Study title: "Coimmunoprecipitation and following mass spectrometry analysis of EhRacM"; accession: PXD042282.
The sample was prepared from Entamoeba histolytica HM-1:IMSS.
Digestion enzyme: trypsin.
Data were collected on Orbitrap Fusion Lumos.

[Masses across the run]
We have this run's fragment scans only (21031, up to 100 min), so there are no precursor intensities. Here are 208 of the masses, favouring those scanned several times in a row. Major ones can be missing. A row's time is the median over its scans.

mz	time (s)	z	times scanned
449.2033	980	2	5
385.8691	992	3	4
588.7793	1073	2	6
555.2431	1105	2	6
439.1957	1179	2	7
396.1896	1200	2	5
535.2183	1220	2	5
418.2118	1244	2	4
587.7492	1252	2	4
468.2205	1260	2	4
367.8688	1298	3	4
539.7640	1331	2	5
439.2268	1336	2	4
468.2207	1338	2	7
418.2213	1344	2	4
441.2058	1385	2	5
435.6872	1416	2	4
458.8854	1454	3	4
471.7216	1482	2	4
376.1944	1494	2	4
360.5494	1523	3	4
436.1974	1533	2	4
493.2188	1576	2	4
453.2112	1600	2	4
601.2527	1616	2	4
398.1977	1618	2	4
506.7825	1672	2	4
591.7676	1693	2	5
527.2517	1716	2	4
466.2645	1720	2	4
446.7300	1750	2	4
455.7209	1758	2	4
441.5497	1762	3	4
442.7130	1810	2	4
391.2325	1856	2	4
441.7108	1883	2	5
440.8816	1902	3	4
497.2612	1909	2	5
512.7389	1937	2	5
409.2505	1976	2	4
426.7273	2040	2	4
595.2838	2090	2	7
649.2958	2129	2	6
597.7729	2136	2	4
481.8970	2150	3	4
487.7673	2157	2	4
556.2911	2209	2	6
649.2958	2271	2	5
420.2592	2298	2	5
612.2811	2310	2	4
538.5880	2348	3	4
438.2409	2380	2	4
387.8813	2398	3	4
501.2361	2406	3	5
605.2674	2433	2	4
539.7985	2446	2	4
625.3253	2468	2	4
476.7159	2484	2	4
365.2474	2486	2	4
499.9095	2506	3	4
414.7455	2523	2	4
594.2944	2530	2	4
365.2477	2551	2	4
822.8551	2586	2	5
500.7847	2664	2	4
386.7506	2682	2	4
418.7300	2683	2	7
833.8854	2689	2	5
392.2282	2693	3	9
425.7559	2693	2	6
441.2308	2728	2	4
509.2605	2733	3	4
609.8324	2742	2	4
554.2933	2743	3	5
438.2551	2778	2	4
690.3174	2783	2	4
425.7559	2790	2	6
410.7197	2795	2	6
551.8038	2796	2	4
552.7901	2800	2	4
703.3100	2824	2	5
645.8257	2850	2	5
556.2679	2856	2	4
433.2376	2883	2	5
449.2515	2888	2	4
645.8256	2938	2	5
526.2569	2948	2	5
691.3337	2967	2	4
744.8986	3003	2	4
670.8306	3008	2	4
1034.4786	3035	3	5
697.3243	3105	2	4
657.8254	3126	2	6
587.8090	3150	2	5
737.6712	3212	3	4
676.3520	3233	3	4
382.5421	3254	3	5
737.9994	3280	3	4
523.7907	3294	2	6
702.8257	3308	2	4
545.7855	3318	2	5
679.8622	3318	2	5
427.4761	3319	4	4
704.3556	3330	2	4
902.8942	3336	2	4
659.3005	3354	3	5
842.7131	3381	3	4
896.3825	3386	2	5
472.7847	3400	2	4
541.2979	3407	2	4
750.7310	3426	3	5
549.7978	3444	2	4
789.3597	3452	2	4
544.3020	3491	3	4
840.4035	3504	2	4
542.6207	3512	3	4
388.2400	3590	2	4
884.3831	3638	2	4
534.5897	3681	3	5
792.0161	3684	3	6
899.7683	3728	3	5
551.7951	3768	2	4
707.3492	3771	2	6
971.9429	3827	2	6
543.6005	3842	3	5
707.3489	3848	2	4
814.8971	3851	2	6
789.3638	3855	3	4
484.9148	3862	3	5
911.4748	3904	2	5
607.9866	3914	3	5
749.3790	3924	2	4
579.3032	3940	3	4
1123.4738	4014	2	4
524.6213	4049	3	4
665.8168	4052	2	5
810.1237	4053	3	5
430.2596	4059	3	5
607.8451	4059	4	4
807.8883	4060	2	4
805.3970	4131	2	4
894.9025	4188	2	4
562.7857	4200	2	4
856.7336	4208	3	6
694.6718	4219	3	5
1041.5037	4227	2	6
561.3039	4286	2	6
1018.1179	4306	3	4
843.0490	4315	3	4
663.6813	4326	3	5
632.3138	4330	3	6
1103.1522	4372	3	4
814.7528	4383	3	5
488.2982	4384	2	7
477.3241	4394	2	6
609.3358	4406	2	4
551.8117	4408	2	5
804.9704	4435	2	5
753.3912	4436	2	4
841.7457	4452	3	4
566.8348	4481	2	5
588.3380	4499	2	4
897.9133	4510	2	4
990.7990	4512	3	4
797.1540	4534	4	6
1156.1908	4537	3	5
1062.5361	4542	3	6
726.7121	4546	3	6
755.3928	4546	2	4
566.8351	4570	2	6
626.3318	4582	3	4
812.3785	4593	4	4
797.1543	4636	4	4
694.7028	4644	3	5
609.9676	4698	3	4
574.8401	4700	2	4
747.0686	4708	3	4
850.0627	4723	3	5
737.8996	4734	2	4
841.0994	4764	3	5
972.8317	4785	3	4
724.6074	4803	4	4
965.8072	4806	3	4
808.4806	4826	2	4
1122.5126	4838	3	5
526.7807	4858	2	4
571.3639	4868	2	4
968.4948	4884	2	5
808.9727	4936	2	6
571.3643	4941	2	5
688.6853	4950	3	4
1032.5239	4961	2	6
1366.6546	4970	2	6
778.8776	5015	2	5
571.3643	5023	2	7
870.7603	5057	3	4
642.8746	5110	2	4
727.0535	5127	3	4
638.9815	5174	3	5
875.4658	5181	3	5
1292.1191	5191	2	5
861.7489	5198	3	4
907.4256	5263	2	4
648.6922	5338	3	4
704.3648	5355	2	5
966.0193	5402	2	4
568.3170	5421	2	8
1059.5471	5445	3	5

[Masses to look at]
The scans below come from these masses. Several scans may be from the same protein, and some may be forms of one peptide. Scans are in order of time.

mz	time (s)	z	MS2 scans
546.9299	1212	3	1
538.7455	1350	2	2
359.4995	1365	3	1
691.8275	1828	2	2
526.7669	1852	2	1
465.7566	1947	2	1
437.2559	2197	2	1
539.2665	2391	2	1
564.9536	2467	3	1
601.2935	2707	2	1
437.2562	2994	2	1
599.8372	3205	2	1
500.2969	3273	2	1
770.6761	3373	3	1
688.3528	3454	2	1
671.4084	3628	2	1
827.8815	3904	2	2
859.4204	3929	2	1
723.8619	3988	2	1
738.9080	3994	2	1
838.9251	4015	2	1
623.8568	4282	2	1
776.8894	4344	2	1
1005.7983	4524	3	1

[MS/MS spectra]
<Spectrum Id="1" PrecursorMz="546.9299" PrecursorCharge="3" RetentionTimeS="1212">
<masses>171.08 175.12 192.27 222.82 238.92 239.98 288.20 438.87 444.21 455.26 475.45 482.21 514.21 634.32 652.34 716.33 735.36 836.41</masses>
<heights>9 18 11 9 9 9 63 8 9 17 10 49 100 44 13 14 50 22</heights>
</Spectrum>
Peptide call: KPTAGM(ox)NSTTSGSDIR - very likely
From: Helix-turn-helix protein, putative (EHI_093330, C4MB90)
Explained peaks:
y1+	175.12
y2+	288.20
y6+	634.32
y7+	735.36
y8+	836.41
b5+	455.26
b7-CH4SO+	652.34

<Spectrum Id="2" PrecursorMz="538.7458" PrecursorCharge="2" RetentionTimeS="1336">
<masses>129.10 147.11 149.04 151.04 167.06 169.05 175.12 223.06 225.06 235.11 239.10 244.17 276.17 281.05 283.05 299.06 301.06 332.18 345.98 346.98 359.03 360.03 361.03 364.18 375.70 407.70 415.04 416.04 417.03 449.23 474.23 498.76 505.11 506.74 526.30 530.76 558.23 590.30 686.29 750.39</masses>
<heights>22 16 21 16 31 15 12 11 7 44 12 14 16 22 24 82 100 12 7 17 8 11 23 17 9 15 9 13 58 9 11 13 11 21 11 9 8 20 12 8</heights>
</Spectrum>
Peptide call: DFSHAQM(ox)PK - near certain
From: T-complex protein 1 subunit epsilon (EHI_155450, C4LW96)
Explained peaks:
y1+	147.11
y2+	244.17
y5+	590.30
y6++	364.18
y7++	407.70
b5+	558.23
b6+	686.29
y1-H2O+	129.10
y5-CH4SO+	526.30
y6-CH4SO++	332.18
y7-CH4SO+	750.39
y7-CH4SO++	375.70
a2+	235.11
p-CH4SO++	506.74

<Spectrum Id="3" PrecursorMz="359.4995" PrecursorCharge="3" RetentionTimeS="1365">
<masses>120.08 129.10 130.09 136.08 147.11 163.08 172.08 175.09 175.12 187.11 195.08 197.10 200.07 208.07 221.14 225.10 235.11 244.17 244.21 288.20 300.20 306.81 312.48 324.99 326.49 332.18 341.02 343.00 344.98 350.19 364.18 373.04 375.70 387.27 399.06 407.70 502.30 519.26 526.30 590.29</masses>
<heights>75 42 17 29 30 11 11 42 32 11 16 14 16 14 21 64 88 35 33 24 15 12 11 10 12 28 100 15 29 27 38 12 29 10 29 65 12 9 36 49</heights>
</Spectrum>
The same neutral mass as scan 2, at another charge and at about the same time. The peaks in common include scan 2's y1+, y2+, y5+, y6++ and y7++.
Peptide call: DFSHAQM(ox)PK - near certain
From: T-complex protein 1 subunit epsilon (EHI_155450, C4LW96)
Explained peaks:
y1+	147.11
y2+	244.17
y4+	519.26
y5+	590.29
y6++	364.18
y7++	407.70
y1-H2O+	129.10
y1-NH3+	130.09
y5-CH4SO+	526.30
y6-CH4SO++	332.18
y7-CH4SO++	375.70
a2+	235.11
imm. F	120.08

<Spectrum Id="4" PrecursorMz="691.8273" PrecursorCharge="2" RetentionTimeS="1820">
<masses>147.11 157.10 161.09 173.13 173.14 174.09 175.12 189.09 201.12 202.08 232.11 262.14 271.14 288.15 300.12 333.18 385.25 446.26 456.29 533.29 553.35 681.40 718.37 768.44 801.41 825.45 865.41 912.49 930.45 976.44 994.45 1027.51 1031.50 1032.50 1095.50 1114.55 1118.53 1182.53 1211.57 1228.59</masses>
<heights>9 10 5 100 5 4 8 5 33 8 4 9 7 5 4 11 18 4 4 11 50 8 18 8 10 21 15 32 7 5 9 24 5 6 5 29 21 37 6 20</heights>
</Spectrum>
Peptide call: TVSTEM(ox)GQSLADK - near certain
From: Rab family GTPase (EHI_065790, A0A8U0WP79)
Explained peaks:
y1+	147.11
y2+	262.14
y3+	333.18
y4+	446.26
y5+	533.29
y7+	718.37
y8+	865.41
y9+	994.45
y10+	1095.50
y11+	1182.53
b2+	201.12
b3+	288.15
y8-CH4SO+	801.41
y9-CH4SO+	930.45
y9-H2O+	976.44
y10-CH4SO+	1031.50
y11-CH4SO+	1118.53
a2+	173.13
internal ST-CO	161.09
internal ST	189.09
y10-CH4SO+ iso1	1032.50

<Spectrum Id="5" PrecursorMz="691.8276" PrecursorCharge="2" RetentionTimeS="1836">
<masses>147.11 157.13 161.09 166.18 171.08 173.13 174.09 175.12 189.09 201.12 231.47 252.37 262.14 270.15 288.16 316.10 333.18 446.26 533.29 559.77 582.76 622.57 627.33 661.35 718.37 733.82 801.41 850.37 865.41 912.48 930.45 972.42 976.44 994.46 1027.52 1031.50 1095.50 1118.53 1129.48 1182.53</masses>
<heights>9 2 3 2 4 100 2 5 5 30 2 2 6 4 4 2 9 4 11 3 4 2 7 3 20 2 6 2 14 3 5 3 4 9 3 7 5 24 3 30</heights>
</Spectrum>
The same precursor as scan 4 and at about the same time. Shared peaks include that scan's y3+, y4+, y5+, y7+, y8+, y9+, y10+ and y11+.
Peptide call: TVSTEM(ox)GQSLADK - near certain
From: Rab family GTPase (EHI_065790, A0A8U0WP79)
Explained peaks:
y1+	147.11
y2+	262.14
y3+	333.18
y4+	446.26
y5+	533.29
y6+	661.35
y7+	718.37
y8+	865.41
y9+	994.46
y10+	1095.50
y11+	1182.53
b2+	201.12
b3+	288.16
y8-CH4SO+	801.41
y9-CH4SO+	930.45
y9-H2O+	976.44
y10-CH4SO+	1031.50
y11-CH4SO+	1118.53
y11-H2O++	582.76
b3-H2O+	270.15
a2+	173.13
internal ST-CO	161.09
internal ST-H2O	171.08
internal ST	189.09

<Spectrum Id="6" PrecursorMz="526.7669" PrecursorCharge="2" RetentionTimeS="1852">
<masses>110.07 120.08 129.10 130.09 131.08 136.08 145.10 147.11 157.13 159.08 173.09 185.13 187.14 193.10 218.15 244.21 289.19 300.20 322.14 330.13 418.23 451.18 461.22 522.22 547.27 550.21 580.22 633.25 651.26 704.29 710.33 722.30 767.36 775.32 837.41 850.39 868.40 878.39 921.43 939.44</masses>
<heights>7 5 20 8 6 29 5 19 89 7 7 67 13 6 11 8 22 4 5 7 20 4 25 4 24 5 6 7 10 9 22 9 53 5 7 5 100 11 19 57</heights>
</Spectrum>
Peptide call: IATGYEEAAK - near certain
From: T-complex protein 1 subunit epsilon (EHI_155450, C4LW96)
Explained peaks:
y1+	147.11
y2+	218.15
y3+	289.19
y4+	418.23
y5+	547.27
y6+	710.33
y7+	767.36
y8+	868.40
y9+	939.44
b2+	185.13
y1-H2O+	129.10
y1-NH3+	130.09
y8-H2O+	850.39
y9-H2O+	921.43
y9-H2O++	461.22
a2+	157.13
internal TG-CO	131.08
internal AT-CO	145.10
internal TG	159.08
internal AT	173.09
internal TGY	322.14
internal EEA	330.13
internal TGYE	451.18
imm. Y	136.08

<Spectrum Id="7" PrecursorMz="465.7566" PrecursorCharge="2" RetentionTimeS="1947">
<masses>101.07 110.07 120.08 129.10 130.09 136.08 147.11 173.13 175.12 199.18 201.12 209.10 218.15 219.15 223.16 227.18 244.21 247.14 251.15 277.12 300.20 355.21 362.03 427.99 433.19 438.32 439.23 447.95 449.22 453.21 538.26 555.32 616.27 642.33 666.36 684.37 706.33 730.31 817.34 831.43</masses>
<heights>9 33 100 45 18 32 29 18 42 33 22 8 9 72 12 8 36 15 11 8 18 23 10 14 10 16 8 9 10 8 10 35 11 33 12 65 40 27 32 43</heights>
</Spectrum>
Peptide call: VFESLHAK - near certain
From: T-complex protein 1 subunit epsilon (EHI_155450, C4LW96)
Explained peaks:
y1+	147.11
y2+	218.15
y3+	355.21
y5+	555.32
y6+	684.37
y7+	831.43
b2+	247.14
y1-H2O+	129.10
y1-NH3+	130.09
y2-NH3+	201.12
y6-H2O+	666.36
a2+	219.15
internal HA	209.10
internal LH-CO	223.16
internal LH	251.15
internal FE	277.12
imm. H	110.07
imm. F	120.08
Looks chimeric with: LSNYYDR, charge 2, m/z 465.72; its peaks: y1+ 175.12, y3+ 453.21, y4+ 616.27, y5+ 730.31, y6+ 817.34

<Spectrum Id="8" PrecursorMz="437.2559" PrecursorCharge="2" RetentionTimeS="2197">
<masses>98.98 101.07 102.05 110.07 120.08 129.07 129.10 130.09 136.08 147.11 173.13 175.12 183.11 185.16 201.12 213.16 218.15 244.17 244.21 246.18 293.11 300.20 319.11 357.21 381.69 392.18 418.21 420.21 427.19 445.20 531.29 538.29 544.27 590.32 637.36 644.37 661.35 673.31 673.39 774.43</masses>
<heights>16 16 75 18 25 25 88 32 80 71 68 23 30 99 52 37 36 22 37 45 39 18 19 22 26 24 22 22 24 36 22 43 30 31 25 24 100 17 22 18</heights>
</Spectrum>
Peptide call: VLAGISDAK - near certain
From: a variant or close relative of Actobindin, putative (EHI_158570, C4M7H1)
Explained peaks:
y1+	147.11
y2+	218.15
y4+	420.21
y6+	590.32
y7+	661.35
y8+	774.43
b2+	213.16
y1-H2O+	129.10
y1-NH3+	130.09
y2-NH3+	201.12
a2+	185.16
Looks chimeric with: KDGGSVEVYEVK, charge 3, m/z 437.23; its peaks: y2+ 246.18, b5+ 445.20, y4+ 538.29, b6+ 544.27, y5+ 637.36, b7+ 673.31

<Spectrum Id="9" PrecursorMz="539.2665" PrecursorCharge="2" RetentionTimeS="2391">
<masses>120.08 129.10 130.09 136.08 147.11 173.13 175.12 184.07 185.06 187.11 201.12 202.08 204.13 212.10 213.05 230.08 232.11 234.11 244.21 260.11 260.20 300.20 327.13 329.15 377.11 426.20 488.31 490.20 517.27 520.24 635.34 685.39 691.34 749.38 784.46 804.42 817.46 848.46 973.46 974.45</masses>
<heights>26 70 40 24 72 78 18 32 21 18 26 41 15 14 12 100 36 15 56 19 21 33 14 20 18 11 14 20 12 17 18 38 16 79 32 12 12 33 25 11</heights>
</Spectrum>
Peptide call: NDVNM(ox)DLIK - near certain
From: T-complex protein 1 subunit epsilon (EHI_155450, C4LW96)
Explained peaks:
y1+	147.11
y2+	260.20
y4+	488.31
y5+	635.34
y6+	749.38
y7+	848.46
b2+	230.08
b3+	329.15
y1-H2O+	129.10
y1-NH3+	130.09
y6-CH4SO+	685.39
y7-CH4SO+	784.46
b2-NH3+	213.05
a2+	202.08
internal NM(ox)D	377.11
internal NM(ox)DL	490.20

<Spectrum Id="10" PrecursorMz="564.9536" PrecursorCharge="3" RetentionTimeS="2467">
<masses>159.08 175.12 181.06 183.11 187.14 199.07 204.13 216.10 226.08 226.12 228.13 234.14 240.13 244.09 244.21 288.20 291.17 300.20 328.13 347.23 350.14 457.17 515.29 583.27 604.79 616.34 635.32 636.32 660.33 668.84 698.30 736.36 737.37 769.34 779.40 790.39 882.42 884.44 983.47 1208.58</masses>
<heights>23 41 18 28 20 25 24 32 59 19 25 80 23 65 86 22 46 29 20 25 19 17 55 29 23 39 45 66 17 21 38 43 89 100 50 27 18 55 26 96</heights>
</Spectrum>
Peptide call: INEKPQTIADYESGK - near certain
From: Helix-turn-helix protein, putative (EHI_093330, C4MB90)
Explained peaks:
y2+	204.13
y3+	291.17
y5+	583.27
y6+	698.30
y7+	769.34
y8+	882.42
y9+	983.47
y11+	1208.58
y11++	604.79
y12++	668.84
y14++	790.39
b2+	228.13
b13-H2O++	736.36
internal ADY	350.14

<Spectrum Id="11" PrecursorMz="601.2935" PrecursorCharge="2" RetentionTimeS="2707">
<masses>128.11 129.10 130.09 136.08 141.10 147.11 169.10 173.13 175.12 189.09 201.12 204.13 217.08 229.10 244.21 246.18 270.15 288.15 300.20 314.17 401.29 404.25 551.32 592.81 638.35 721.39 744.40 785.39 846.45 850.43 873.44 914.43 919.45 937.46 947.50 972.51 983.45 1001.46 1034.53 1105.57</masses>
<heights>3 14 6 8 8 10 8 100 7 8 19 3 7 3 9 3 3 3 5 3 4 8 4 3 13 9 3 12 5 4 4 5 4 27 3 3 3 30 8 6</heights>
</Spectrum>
Peptide call: SISEM(ox)SFGTVK - near certain
From: T-complex protein 1 subunit epsilon (EHI_155450, C4LW96)
Explained peaks:
y1+	147.11
y2+	246.18
y4+	404.25
y5+	551.32
y6+	638.35
y7+	785.39
y8+	914.43
y9+	1001.46
b2+	201.12
b3+	288.15
y1-H2O+	129.10
y1-NH3+	130.09
y7-CH4SO+	721.39
y8-CH4SO+	850.43
y9-CH4SO+	937.46
y9-H2O+	983.45
b3-H2O+	270.15
a2+	173.13
internal SE-CO	189.09
internal SE	217.08

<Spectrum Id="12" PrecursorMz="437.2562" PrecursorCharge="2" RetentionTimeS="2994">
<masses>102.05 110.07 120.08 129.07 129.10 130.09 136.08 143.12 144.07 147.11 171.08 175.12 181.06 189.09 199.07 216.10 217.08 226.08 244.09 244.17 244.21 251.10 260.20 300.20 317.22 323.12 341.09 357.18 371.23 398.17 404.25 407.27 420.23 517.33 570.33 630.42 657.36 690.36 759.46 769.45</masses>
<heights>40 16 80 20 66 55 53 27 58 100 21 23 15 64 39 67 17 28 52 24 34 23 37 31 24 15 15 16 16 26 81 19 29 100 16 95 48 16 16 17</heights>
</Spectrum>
Peptide call: NELLSGIK - near certain
From: Actobindin, putative (EHI_158570, C4M7H1)
Explained peaks:
y1+	147.11
y2+	260.20
y3+	317.22
y4+	404.25
y5+	517.33
y6+	630.42
y7+	759.46
b2+	244.09
b3+	357.18
y1-H2O+	129.10
y1-NH3+	130.09
y7-H2O++	371.23
b2-H2O+	226.08
a2+	216.10
imm. E	102.05

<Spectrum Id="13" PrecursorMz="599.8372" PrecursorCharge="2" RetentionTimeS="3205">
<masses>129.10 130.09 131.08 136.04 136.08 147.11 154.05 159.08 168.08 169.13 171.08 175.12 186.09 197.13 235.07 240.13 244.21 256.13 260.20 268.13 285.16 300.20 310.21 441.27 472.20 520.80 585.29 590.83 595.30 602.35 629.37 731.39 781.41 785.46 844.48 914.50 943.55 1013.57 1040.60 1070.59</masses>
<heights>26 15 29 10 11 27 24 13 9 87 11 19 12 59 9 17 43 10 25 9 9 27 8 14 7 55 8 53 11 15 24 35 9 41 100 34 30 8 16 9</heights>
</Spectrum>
Peptide call: SAPVIENVEIK - near certain
From: Actobindin, putative (EHI_158570, C4M7H1)
Explained peaks:
y1+	147.11
y2+	260.20
y5+	602.35
y6+	731.39
y7+	844.48
y8+	943.55
y9+	1040.60
y9++	520.80
b2+	159.08
b3+	256.13
y1-H2O+	129.10
y1-NH3+	130.09
a2+	131.08
internal PV-CO	169.13
internal PV	197.13
internal PVI	310.21
internal ENVE	472.20
Looks chimeric with: QGVEGVNNLIR, charge 2, m/z 599.83; its peaks: y1+ 175.12, b2+ 186.09, b3+ 285.16, y5+ 629.37, y7+ 785.46, y8+ 914.50, y9+ 1013.57, y10+ 1070.59

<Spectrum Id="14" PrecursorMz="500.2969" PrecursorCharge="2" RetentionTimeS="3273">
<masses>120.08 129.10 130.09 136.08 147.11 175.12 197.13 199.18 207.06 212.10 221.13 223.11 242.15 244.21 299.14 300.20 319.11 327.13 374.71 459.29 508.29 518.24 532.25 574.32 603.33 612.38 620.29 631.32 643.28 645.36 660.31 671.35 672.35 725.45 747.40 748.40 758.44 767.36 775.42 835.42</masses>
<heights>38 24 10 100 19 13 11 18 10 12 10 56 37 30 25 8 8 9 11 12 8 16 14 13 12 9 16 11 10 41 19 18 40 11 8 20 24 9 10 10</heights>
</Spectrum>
Peptide call: GALLADIQAK - near certain
From: Actobindin, putative (EHI_158570, C4M7H1)
Explained peaks:
y1+	147.11
y4+	459.29
y5+	574.32
y6+	645.36
y7+	758.44
b3+	242.15
y1-H2O+	129.10
y1-NH3+	130.09

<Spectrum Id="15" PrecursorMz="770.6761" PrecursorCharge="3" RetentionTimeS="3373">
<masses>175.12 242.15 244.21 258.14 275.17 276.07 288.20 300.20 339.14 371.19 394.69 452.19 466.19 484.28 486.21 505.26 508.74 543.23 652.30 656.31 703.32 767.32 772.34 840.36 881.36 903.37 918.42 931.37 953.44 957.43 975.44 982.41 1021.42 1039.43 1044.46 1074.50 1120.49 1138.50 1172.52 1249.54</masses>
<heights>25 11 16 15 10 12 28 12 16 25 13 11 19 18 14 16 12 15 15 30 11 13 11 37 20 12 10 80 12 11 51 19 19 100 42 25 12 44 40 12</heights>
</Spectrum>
Peptide call: NSHFGIDC(cam)LQVGTNDM(ox)TEQK - near certain
From: T-complex protein 1 subunit epsilon (EHI_155450, C4LW96)
Explained peaks:
y2+	275.17
y4+	505.26
y5+	652.30
y6+	767.32
y7+	881.36
y8+	982.41
y9+	1039.43
y10+	1138.50
b3+	339.14
b4+	486.21
b5+	543.23
b6+	656.31
b8+	931.37
b8++	466.19
b9+	1044.46
b10+	1172.52
b16++	903.37
y2-NH3+	258.14
y6-CH4SO+	703.32
y8-CH4SO+	918.42
y9-CH4SO+	975.44
y9-H2O+	1021.42
y10-CH4SO+	1074.50
y10-H2O+	1120.49
y11-NH3+	1249.54
internal LQ	242.15
internal DC(cam)	276.07

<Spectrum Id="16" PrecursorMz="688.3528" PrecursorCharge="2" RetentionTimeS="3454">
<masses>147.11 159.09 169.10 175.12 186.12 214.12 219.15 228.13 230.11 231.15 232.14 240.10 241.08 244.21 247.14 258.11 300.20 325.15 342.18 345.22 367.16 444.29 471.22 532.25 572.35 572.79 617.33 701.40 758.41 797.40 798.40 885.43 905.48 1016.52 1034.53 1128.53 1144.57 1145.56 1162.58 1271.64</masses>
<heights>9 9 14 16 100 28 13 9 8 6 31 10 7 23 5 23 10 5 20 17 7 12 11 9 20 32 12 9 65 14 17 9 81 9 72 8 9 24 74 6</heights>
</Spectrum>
Peptide call: NVQEFGEQVIGR - near certain
From: Rab family GTPase (EHI_065790, A0A8U0WP79)
Explained peaks:
y1+	175.12
y2+	232.14
y3+	345.22
y4+	444.29
y5+	572.35
y6+	701.40
y7+	758.41
y8+	905.48
y9+	1034.53
y10+	1162.58
b2+	214.12
b3+	342.18
b4+	471.22
b10+	1144.57
y9-H2O+	1016.52
y10-NH3+	1145.56
y10-H2O++	572.79
b3-NH3+	325.15
a2+	186.12
internal VQ	228.13
internal QE-CO	230.11
internal QE-H2O	240.10
internal QE	258.11

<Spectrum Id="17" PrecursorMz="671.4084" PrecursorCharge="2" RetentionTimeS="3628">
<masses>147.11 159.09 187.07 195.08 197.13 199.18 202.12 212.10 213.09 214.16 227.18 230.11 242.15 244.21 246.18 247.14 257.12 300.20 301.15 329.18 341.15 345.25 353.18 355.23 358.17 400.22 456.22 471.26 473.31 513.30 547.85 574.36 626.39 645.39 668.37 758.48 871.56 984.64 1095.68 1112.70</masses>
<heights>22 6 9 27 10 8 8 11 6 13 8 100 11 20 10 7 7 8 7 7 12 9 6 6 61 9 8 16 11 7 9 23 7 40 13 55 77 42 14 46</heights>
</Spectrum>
Peptide call: TQQILLATQVVK - near certain
From: T-complex protein 1 subunit epsilon (EHI_155450, C4LW96)
Explained peaks:
y1+	147.11
y2+	246.18
y3+	345.25
y4+	473.31
y5+	574.36
y6+	645.39
y7+	758.48
y8+	871.56
y9+	984.64
y10+	1112.70
b2+	230.11
b3+	358.17
b4+	471.26
y10-NH3+	1095.68
y10-H2O++	547.85
b2-H2O+	212.10
b2-NH3+	213.09
b3-NH3+	341.15
a2+	202.12
internal IL-CO	199.18
internal QI-CO	214.16
internal IL	227.18
internal QI	242.15
internal QQ	257.12
internal ATQ	301.15
internal TQV	329.18
internal QIL	355.23
internal ATQV	400.22

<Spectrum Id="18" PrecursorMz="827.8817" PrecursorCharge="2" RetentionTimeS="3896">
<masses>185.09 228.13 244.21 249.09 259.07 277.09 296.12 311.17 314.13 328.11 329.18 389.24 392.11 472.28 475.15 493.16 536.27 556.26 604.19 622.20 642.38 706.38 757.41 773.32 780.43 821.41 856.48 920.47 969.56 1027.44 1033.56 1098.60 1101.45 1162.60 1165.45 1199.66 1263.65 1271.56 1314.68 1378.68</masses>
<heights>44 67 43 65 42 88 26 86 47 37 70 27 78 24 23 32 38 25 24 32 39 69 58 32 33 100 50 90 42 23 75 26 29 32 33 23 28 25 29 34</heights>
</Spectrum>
Peptide call: M(ox)EDTELVDGLM(ox)LEK - near certain
From: T-complex protein 1 subunit epsilon (EHI_155450, C4LW96)
Explained peaks:
y3+	389.24
y4+	536.27
y6+	706.38
y7+	821.41
y8+	920.47
y9+	1033.56
y10+	1162.60
y11+	1263.65
y12+	1378.68
b2+	277.09
b3+	392.11
b4+	493.16
b5+	622.20
y4-CH4SO+	472.28
y6-CH4SO+	642.38
y7-CH4SO+	757.41
y8-CH4SO+	856.48
y9-CH4SO+	969.56
y10-CH4SO+	1098.60
y11-CH4SO+	1199.66
y12-CH4SO+	1314.68
b2-H2O+	259.07
b3-CH4SO+	328.11
b4-H2O+	475.15
b5-H2O+	604.19
a2+	249.09

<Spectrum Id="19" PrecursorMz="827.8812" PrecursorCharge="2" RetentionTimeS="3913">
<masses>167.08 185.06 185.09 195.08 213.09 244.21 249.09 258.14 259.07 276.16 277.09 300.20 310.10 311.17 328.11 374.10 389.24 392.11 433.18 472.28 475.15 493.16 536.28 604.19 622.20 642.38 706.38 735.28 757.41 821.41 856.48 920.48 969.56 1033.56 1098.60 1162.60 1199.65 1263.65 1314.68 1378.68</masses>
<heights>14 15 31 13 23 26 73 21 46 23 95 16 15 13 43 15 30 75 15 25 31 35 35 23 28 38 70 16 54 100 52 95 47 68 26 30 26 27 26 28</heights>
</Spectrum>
The same precursor as scan 18 and at about the same time. Shared peaks include that scan's y4+, y6+, y7+, y8+, y9+, y10+, y11+ and y12+.
Peptide call: M(ox)EDTELVDGLM(ox)LEK - near certain
From: T-complex protein 1 subunit epsilon (EHI_155450, C4LW96)
Explained peaks:
y2+	276.16
y3+	389.24
y4+	536.28
y6+	706.38
y7+	821.41
y8+	920.48
y9+	1033.56
y10+	1162.60
y11+	1263.65
y12+	1378.68
b2+	277.09
b3+	392.11
b4+	493.16
b5+	622.20
b6+	735.28
y2-H2O+	258.14
y4-CH4SO+	472.28
y6-CH4SO+	642.38
y7-CH4SO+	757.41
y8-CH4SO+	856.48
y9-CH4SO+	969.56
y10-CH4SO+	1098.60
y11-CH4SO+	1199.65
y12-CH4SO+	1314.68
b2-CH4SO+	213.09
b2-H2O+	259.07
b3-CH4SO+	328.11
b3-H2O+	374.10
b4-H2O+	475.15
b5-H2O+	604.19
a2+	249.09
internal DGLM(ox)	433.18

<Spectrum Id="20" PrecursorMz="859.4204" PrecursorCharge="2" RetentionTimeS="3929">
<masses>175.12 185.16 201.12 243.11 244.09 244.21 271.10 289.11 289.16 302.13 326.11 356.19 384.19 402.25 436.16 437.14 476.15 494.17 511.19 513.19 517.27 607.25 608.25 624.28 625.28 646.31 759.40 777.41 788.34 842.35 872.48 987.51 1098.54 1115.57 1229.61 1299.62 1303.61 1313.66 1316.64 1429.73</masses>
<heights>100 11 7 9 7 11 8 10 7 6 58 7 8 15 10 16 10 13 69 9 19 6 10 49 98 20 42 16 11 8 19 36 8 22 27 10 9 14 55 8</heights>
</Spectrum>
Peptide call: GSGSLSNQDILEDLNR - near certain
From: Uncharacterized protein (EHI_200800, C4M3Y5)
Explained peaks:
y1+	175.12
y2+	289.16
y3+	402.25
y4+	517.27
y5+	646.31
y6+	759.40
y7+	872.48
y8+	987.51
y9+	1115.57
y10+	1229.61
y11+	1316.64
y12+	1429.73
b4+	289.11
y9-NH3+	1098.54
y11-NH3+	1299.62
b4-H2O+	271.10
b5-H2O+	384.19
internal SL	201.12
internal NQ	243.11
internal QD	244.09

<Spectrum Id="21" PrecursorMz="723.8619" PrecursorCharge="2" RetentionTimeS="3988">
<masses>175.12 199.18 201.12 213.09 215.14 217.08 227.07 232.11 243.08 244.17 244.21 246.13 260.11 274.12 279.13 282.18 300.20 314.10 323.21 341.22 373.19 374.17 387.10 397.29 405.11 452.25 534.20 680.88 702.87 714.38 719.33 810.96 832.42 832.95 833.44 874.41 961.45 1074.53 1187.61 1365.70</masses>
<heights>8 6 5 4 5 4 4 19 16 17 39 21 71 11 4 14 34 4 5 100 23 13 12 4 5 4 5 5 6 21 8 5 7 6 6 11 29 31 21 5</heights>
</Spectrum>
Peptide call: VC(cam)ILSC(cam)PFEPPK - near certain
From: T-complex protein 1 subunit epsilon (EHI_155450, C4LW96)
Explained peaks:
y2+	244.17
y3+	341.22
y6+	714.38
y7+	874.41
y8+	961.45
y9+	1074.53
y10+	1187.61
b2+	260.11
b3+	373.19
y3-H2O+	323.21
y4-H2O+	452.25
a2+	232.11
internal LS	201.12
internal C(cam)I-CO	246.13
internal C(cam)I	274.12
internal PFE	374.17
internal C(cam)PFE	534.20

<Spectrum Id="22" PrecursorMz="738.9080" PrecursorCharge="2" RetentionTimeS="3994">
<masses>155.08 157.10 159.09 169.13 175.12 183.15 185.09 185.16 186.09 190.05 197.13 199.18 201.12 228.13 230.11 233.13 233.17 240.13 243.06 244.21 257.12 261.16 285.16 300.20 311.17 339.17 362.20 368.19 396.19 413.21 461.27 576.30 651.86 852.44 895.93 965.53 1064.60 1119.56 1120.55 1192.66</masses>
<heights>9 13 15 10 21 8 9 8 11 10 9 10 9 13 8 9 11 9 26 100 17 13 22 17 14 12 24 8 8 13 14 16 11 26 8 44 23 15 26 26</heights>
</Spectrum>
Peptide call: GVQGAVLIYDVTNK - near certain
From: Rab family GTPase (EHI_065790, A0A8U0WP79)
Explained peaks:
y2+	261.16
y3+	362.20
y4+	461.27
y5+	576.30
y7+	852.44
y8+	965.53
y9+	1064.60
y11+	1192.66
b2+	157.10
b3+	285.16
b5+	413.21
y12-H2O++	651.86
b5-NH3+	396.19
internal GAV	228.13
internal QGA	257.12

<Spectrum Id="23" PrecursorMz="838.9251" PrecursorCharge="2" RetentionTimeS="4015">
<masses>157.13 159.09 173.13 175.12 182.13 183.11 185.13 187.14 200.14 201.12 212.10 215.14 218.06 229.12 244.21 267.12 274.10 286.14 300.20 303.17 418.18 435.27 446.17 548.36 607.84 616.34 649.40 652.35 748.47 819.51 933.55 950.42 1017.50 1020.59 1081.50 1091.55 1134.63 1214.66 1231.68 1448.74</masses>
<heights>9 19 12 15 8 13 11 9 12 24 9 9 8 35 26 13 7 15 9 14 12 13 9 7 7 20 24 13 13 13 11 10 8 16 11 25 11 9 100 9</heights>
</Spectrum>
Peptide call: VEGC(cam)PNSNAVTIFIR - near certain
From: T-complex protein 1 subunit epsilon (EHI_155450, C4LW96)
Explained peaks:
y1+	175.12
y3+	435.27
y4+	548.36
y5+	649.40
y6+	748.47
y7+	819.51
y8+	933.55
y9+	1020.59
y10+	1134.63
y11+	1231.68
y11++	616.34
y13+	1448.74
b2+	229.12
b3+	286.14
b4+	446.17
y11-NH3+	1214.66
y11-NH3++	607.84
a2+	201.12
a4+	418.18
internal TI-CO	187.14
internal PN	212.10
internal TI	215.14
internal GC(cam)	218.06

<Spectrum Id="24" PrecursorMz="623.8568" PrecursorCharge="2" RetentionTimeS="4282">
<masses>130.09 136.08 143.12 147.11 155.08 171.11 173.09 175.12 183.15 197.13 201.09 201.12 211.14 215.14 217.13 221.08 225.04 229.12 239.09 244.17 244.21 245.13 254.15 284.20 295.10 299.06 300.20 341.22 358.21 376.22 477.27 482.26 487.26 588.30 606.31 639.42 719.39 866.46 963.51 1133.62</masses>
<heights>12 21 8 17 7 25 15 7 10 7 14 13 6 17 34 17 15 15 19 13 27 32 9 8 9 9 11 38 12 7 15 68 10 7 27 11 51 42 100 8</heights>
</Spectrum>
Peptide call: IGIPFIETSAAK - near certain
From: Rab family GTPase (EHI_065790, A0A8U0WP79)
Explained peaks:
y1+	147.11
y4+	376.22
y5+	477.27
y6+	606.31
y7+	719.39
y8+	866.46
y9+	963.51
y9++	482.26
y11+	1133.62
b2+	171.11
b3+	284.20
y1-NH3+	130.09
y2-NH3+	201.12
y6-H2O+	588.30
a2+	143.12
internal IP-CO	183.15
internal IP	211.14
internal PF-CO	217.13
internal PF	245.13
internal IPF	358.21
internal PFIE	487.26

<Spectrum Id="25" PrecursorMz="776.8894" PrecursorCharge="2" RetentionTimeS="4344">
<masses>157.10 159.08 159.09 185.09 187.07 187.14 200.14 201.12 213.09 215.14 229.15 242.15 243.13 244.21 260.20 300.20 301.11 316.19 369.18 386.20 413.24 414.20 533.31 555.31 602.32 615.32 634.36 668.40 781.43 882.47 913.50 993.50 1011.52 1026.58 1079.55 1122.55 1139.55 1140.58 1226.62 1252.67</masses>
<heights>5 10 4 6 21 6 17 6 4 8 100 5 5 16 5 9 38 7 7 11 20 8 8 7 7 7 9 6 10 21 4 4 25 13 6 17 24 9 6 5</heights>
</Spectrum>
Peptide call: GENIQETFTC(cam)LIK - near certain
From: Rab family GTPase (EHI_065790, A0A8U0WP79)
Explained peaks:
y2+	260.20
y4+	533.31
y5+	634.36
y6+	781.43
y7+	882.47
y8+	1011.52
y10+	1252.67
b2+	187.07
b3+	301.11
b4+	414.20
y8-H2O+	993.50
y9-NH3+	1122.55
a2+	159.08
a4+	386.20

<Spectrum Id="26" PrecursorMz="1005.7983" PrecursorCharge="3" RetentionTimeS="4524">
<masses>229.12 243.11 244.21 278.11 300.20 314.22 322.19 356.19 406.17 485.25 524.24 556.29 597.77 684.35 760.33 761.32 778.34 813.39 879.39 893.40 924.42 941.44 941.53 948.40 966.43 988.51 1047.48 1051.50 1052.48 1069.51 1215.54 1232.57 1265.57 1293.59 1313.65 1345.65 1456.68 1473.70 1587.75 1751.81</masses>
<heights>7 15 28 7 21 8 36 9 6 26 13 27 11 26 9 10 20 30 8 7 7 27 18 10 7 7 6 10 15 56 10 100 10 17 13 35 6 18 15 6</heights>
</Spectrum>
Peptide call: TTTNM(ox)NVTSVEAYNQLYQQEQAYFR - near certain
From: T-complex protein 1 subunit epsilon (EHI_155450, C4LW96)
Explained peaks:
y2+	322.19
y3+	485.25
y4+	556.29
y5+	684.35
y6+	813.39
y7+	941.44
y8+	1069.51
y9+	1232.57
y10+	1345.65
y11+	1473.70
y12+	1587.75
b7+	778.34
b8+	879.39
b9+	966.43
b12+	1265.57
y7-NH3+	924.42
y8-H2O+	1051.50
y8-NH3+	1052.48
y9-NH3+	1215.54
y11-NH3+	1456.68
b7-H2O+	760.33
b7-NH3+	761.32
b9-H2O+	948.40
b10-H2O+	1047.48
internal VE	229.12
internal NQ	243.11
internal YN	278.11
internal NQL	356.19
internal YNQ	406.17

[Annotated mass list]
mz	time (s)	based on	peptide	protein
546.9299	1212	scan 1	KPTAGM(ox)NSTTSGSDIR	Helix-turn-helix protein, putative (C4MB90)
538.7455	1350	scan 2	DFSHAQM(ox)PK	T-complex protein 1 subunit epsilon (C4LW96)
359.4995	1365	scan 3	DFSHAQM(ox)PK	T-complex protein 1 subunit epsilon (C4LW96)
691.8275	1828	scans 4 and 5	TVSTEM(ox)GQSLADK	Rab family GTPase (A0A8U0WP79)
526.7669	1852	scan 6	IATGYEEAAK	T-complex protein 1 subunit epsilon (C4LW96)
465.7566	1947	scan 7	VFESLHAK	T-complex protein 1 subunit epsilon (C4LW96)
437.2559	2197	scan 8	VLAGISDAK	a variant or close relative of Actobindin, putative (C4M7H1)
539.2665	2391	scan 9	NDVNM(ox)DLIK	T-complex protein 1 subunit epsilon (C4LW96)
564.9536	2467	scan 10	INEKPQTIADYESGK	Helix-turn-helix protein, putative (C4MB90)
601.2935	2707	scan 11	SISEM(ox)SFGTVK	T-complex protein 1 subunit epsilon (C4LW96)
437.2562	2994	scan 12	NELLSGIK	Actobindin, putative (C4M7H1)
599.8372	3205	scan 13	SAPVIENVEIK	Actobindin, putative (C4M7H1)
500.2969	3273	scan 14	GALLADIQAK	Actobindin, putative (C4M7H1)
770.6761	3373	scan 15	NSHFGIDC(cam)LQVGTNDM(ox)TEQK	T-complex protein 1 subunit epsilon (C4LW96)
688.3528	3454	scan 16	NVQEFGEQVIGR	Rab family GTPase (A0A8U0WP79)
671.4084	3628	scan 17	TQQILLATQVVK	T-complex protein 1 subunit epsilon (C4LW96)
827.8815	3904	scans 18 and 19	M(ox)EDTELVDGLM(ox)LEK	T-complex protein 1 subunit epsilon (C4LW96)
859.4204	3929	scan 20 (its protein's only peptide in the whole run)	GSGSLSNQDILEDLNR	Uncharacterized protein (C4M3Y5) (rests on one peptide)
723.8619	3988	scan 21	VC(cam)ILSC(cam)PFEPPK	T-complex protein 1 subunit epsilon (C4LW96)
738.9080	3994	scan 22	GVQGAVLIYDVTNK	Rab family GTPase (A0A8U0WP79)
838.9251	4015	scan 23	VEGC(cam)PNSNAVTIFIR	T-complex protein 1 subunit epsilon (C4LW96)
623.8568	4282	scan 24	IGIPFIETSAAK	Rab family GTPase (A0A8U0WP79)
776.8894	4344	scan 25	GENIQETFTC(cam)LIK	Rab family GTPase (A0A8U0WP79)
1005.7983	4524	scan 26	TTTNM(ox)NVTSVEAYNQLYQQEQAYFR	T-complex protein 1 subunit epsilon (C4LW96)

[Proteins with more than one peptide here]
- Scans 1 and 10: 2 peptides of Helix-turn-helix protein, putative (EHI_093330, C4MB90). These scans cover residues 29-44 and 88-102 of its 125 residues.
- Scans 2, 3, 6, 7, 9, 11, 15, 17, 18, 19, 21, 23 and 26: 11 peptides of T-complex protein 1 subunit epsilon (EHI_155450, C4LW96). These scans cover residues 130-139, 197-205, 214-236, 243-254, 257-281, 353-363, 369-383 and 481-520 of its 536 residues.
- Scans 4, 5, 16, 22, 24 and 25: 5 peptides of Rab family GTPase (EHI_065790, A0A8U0WP79). These scans cover residues 85-98, 110-121 and 135-172 of its 207 residues.
- Scans 8, 12, 13 and 14: 4 peptides of Actobindin, putative (EHI_158570, C4M7H1) or of its close relatives.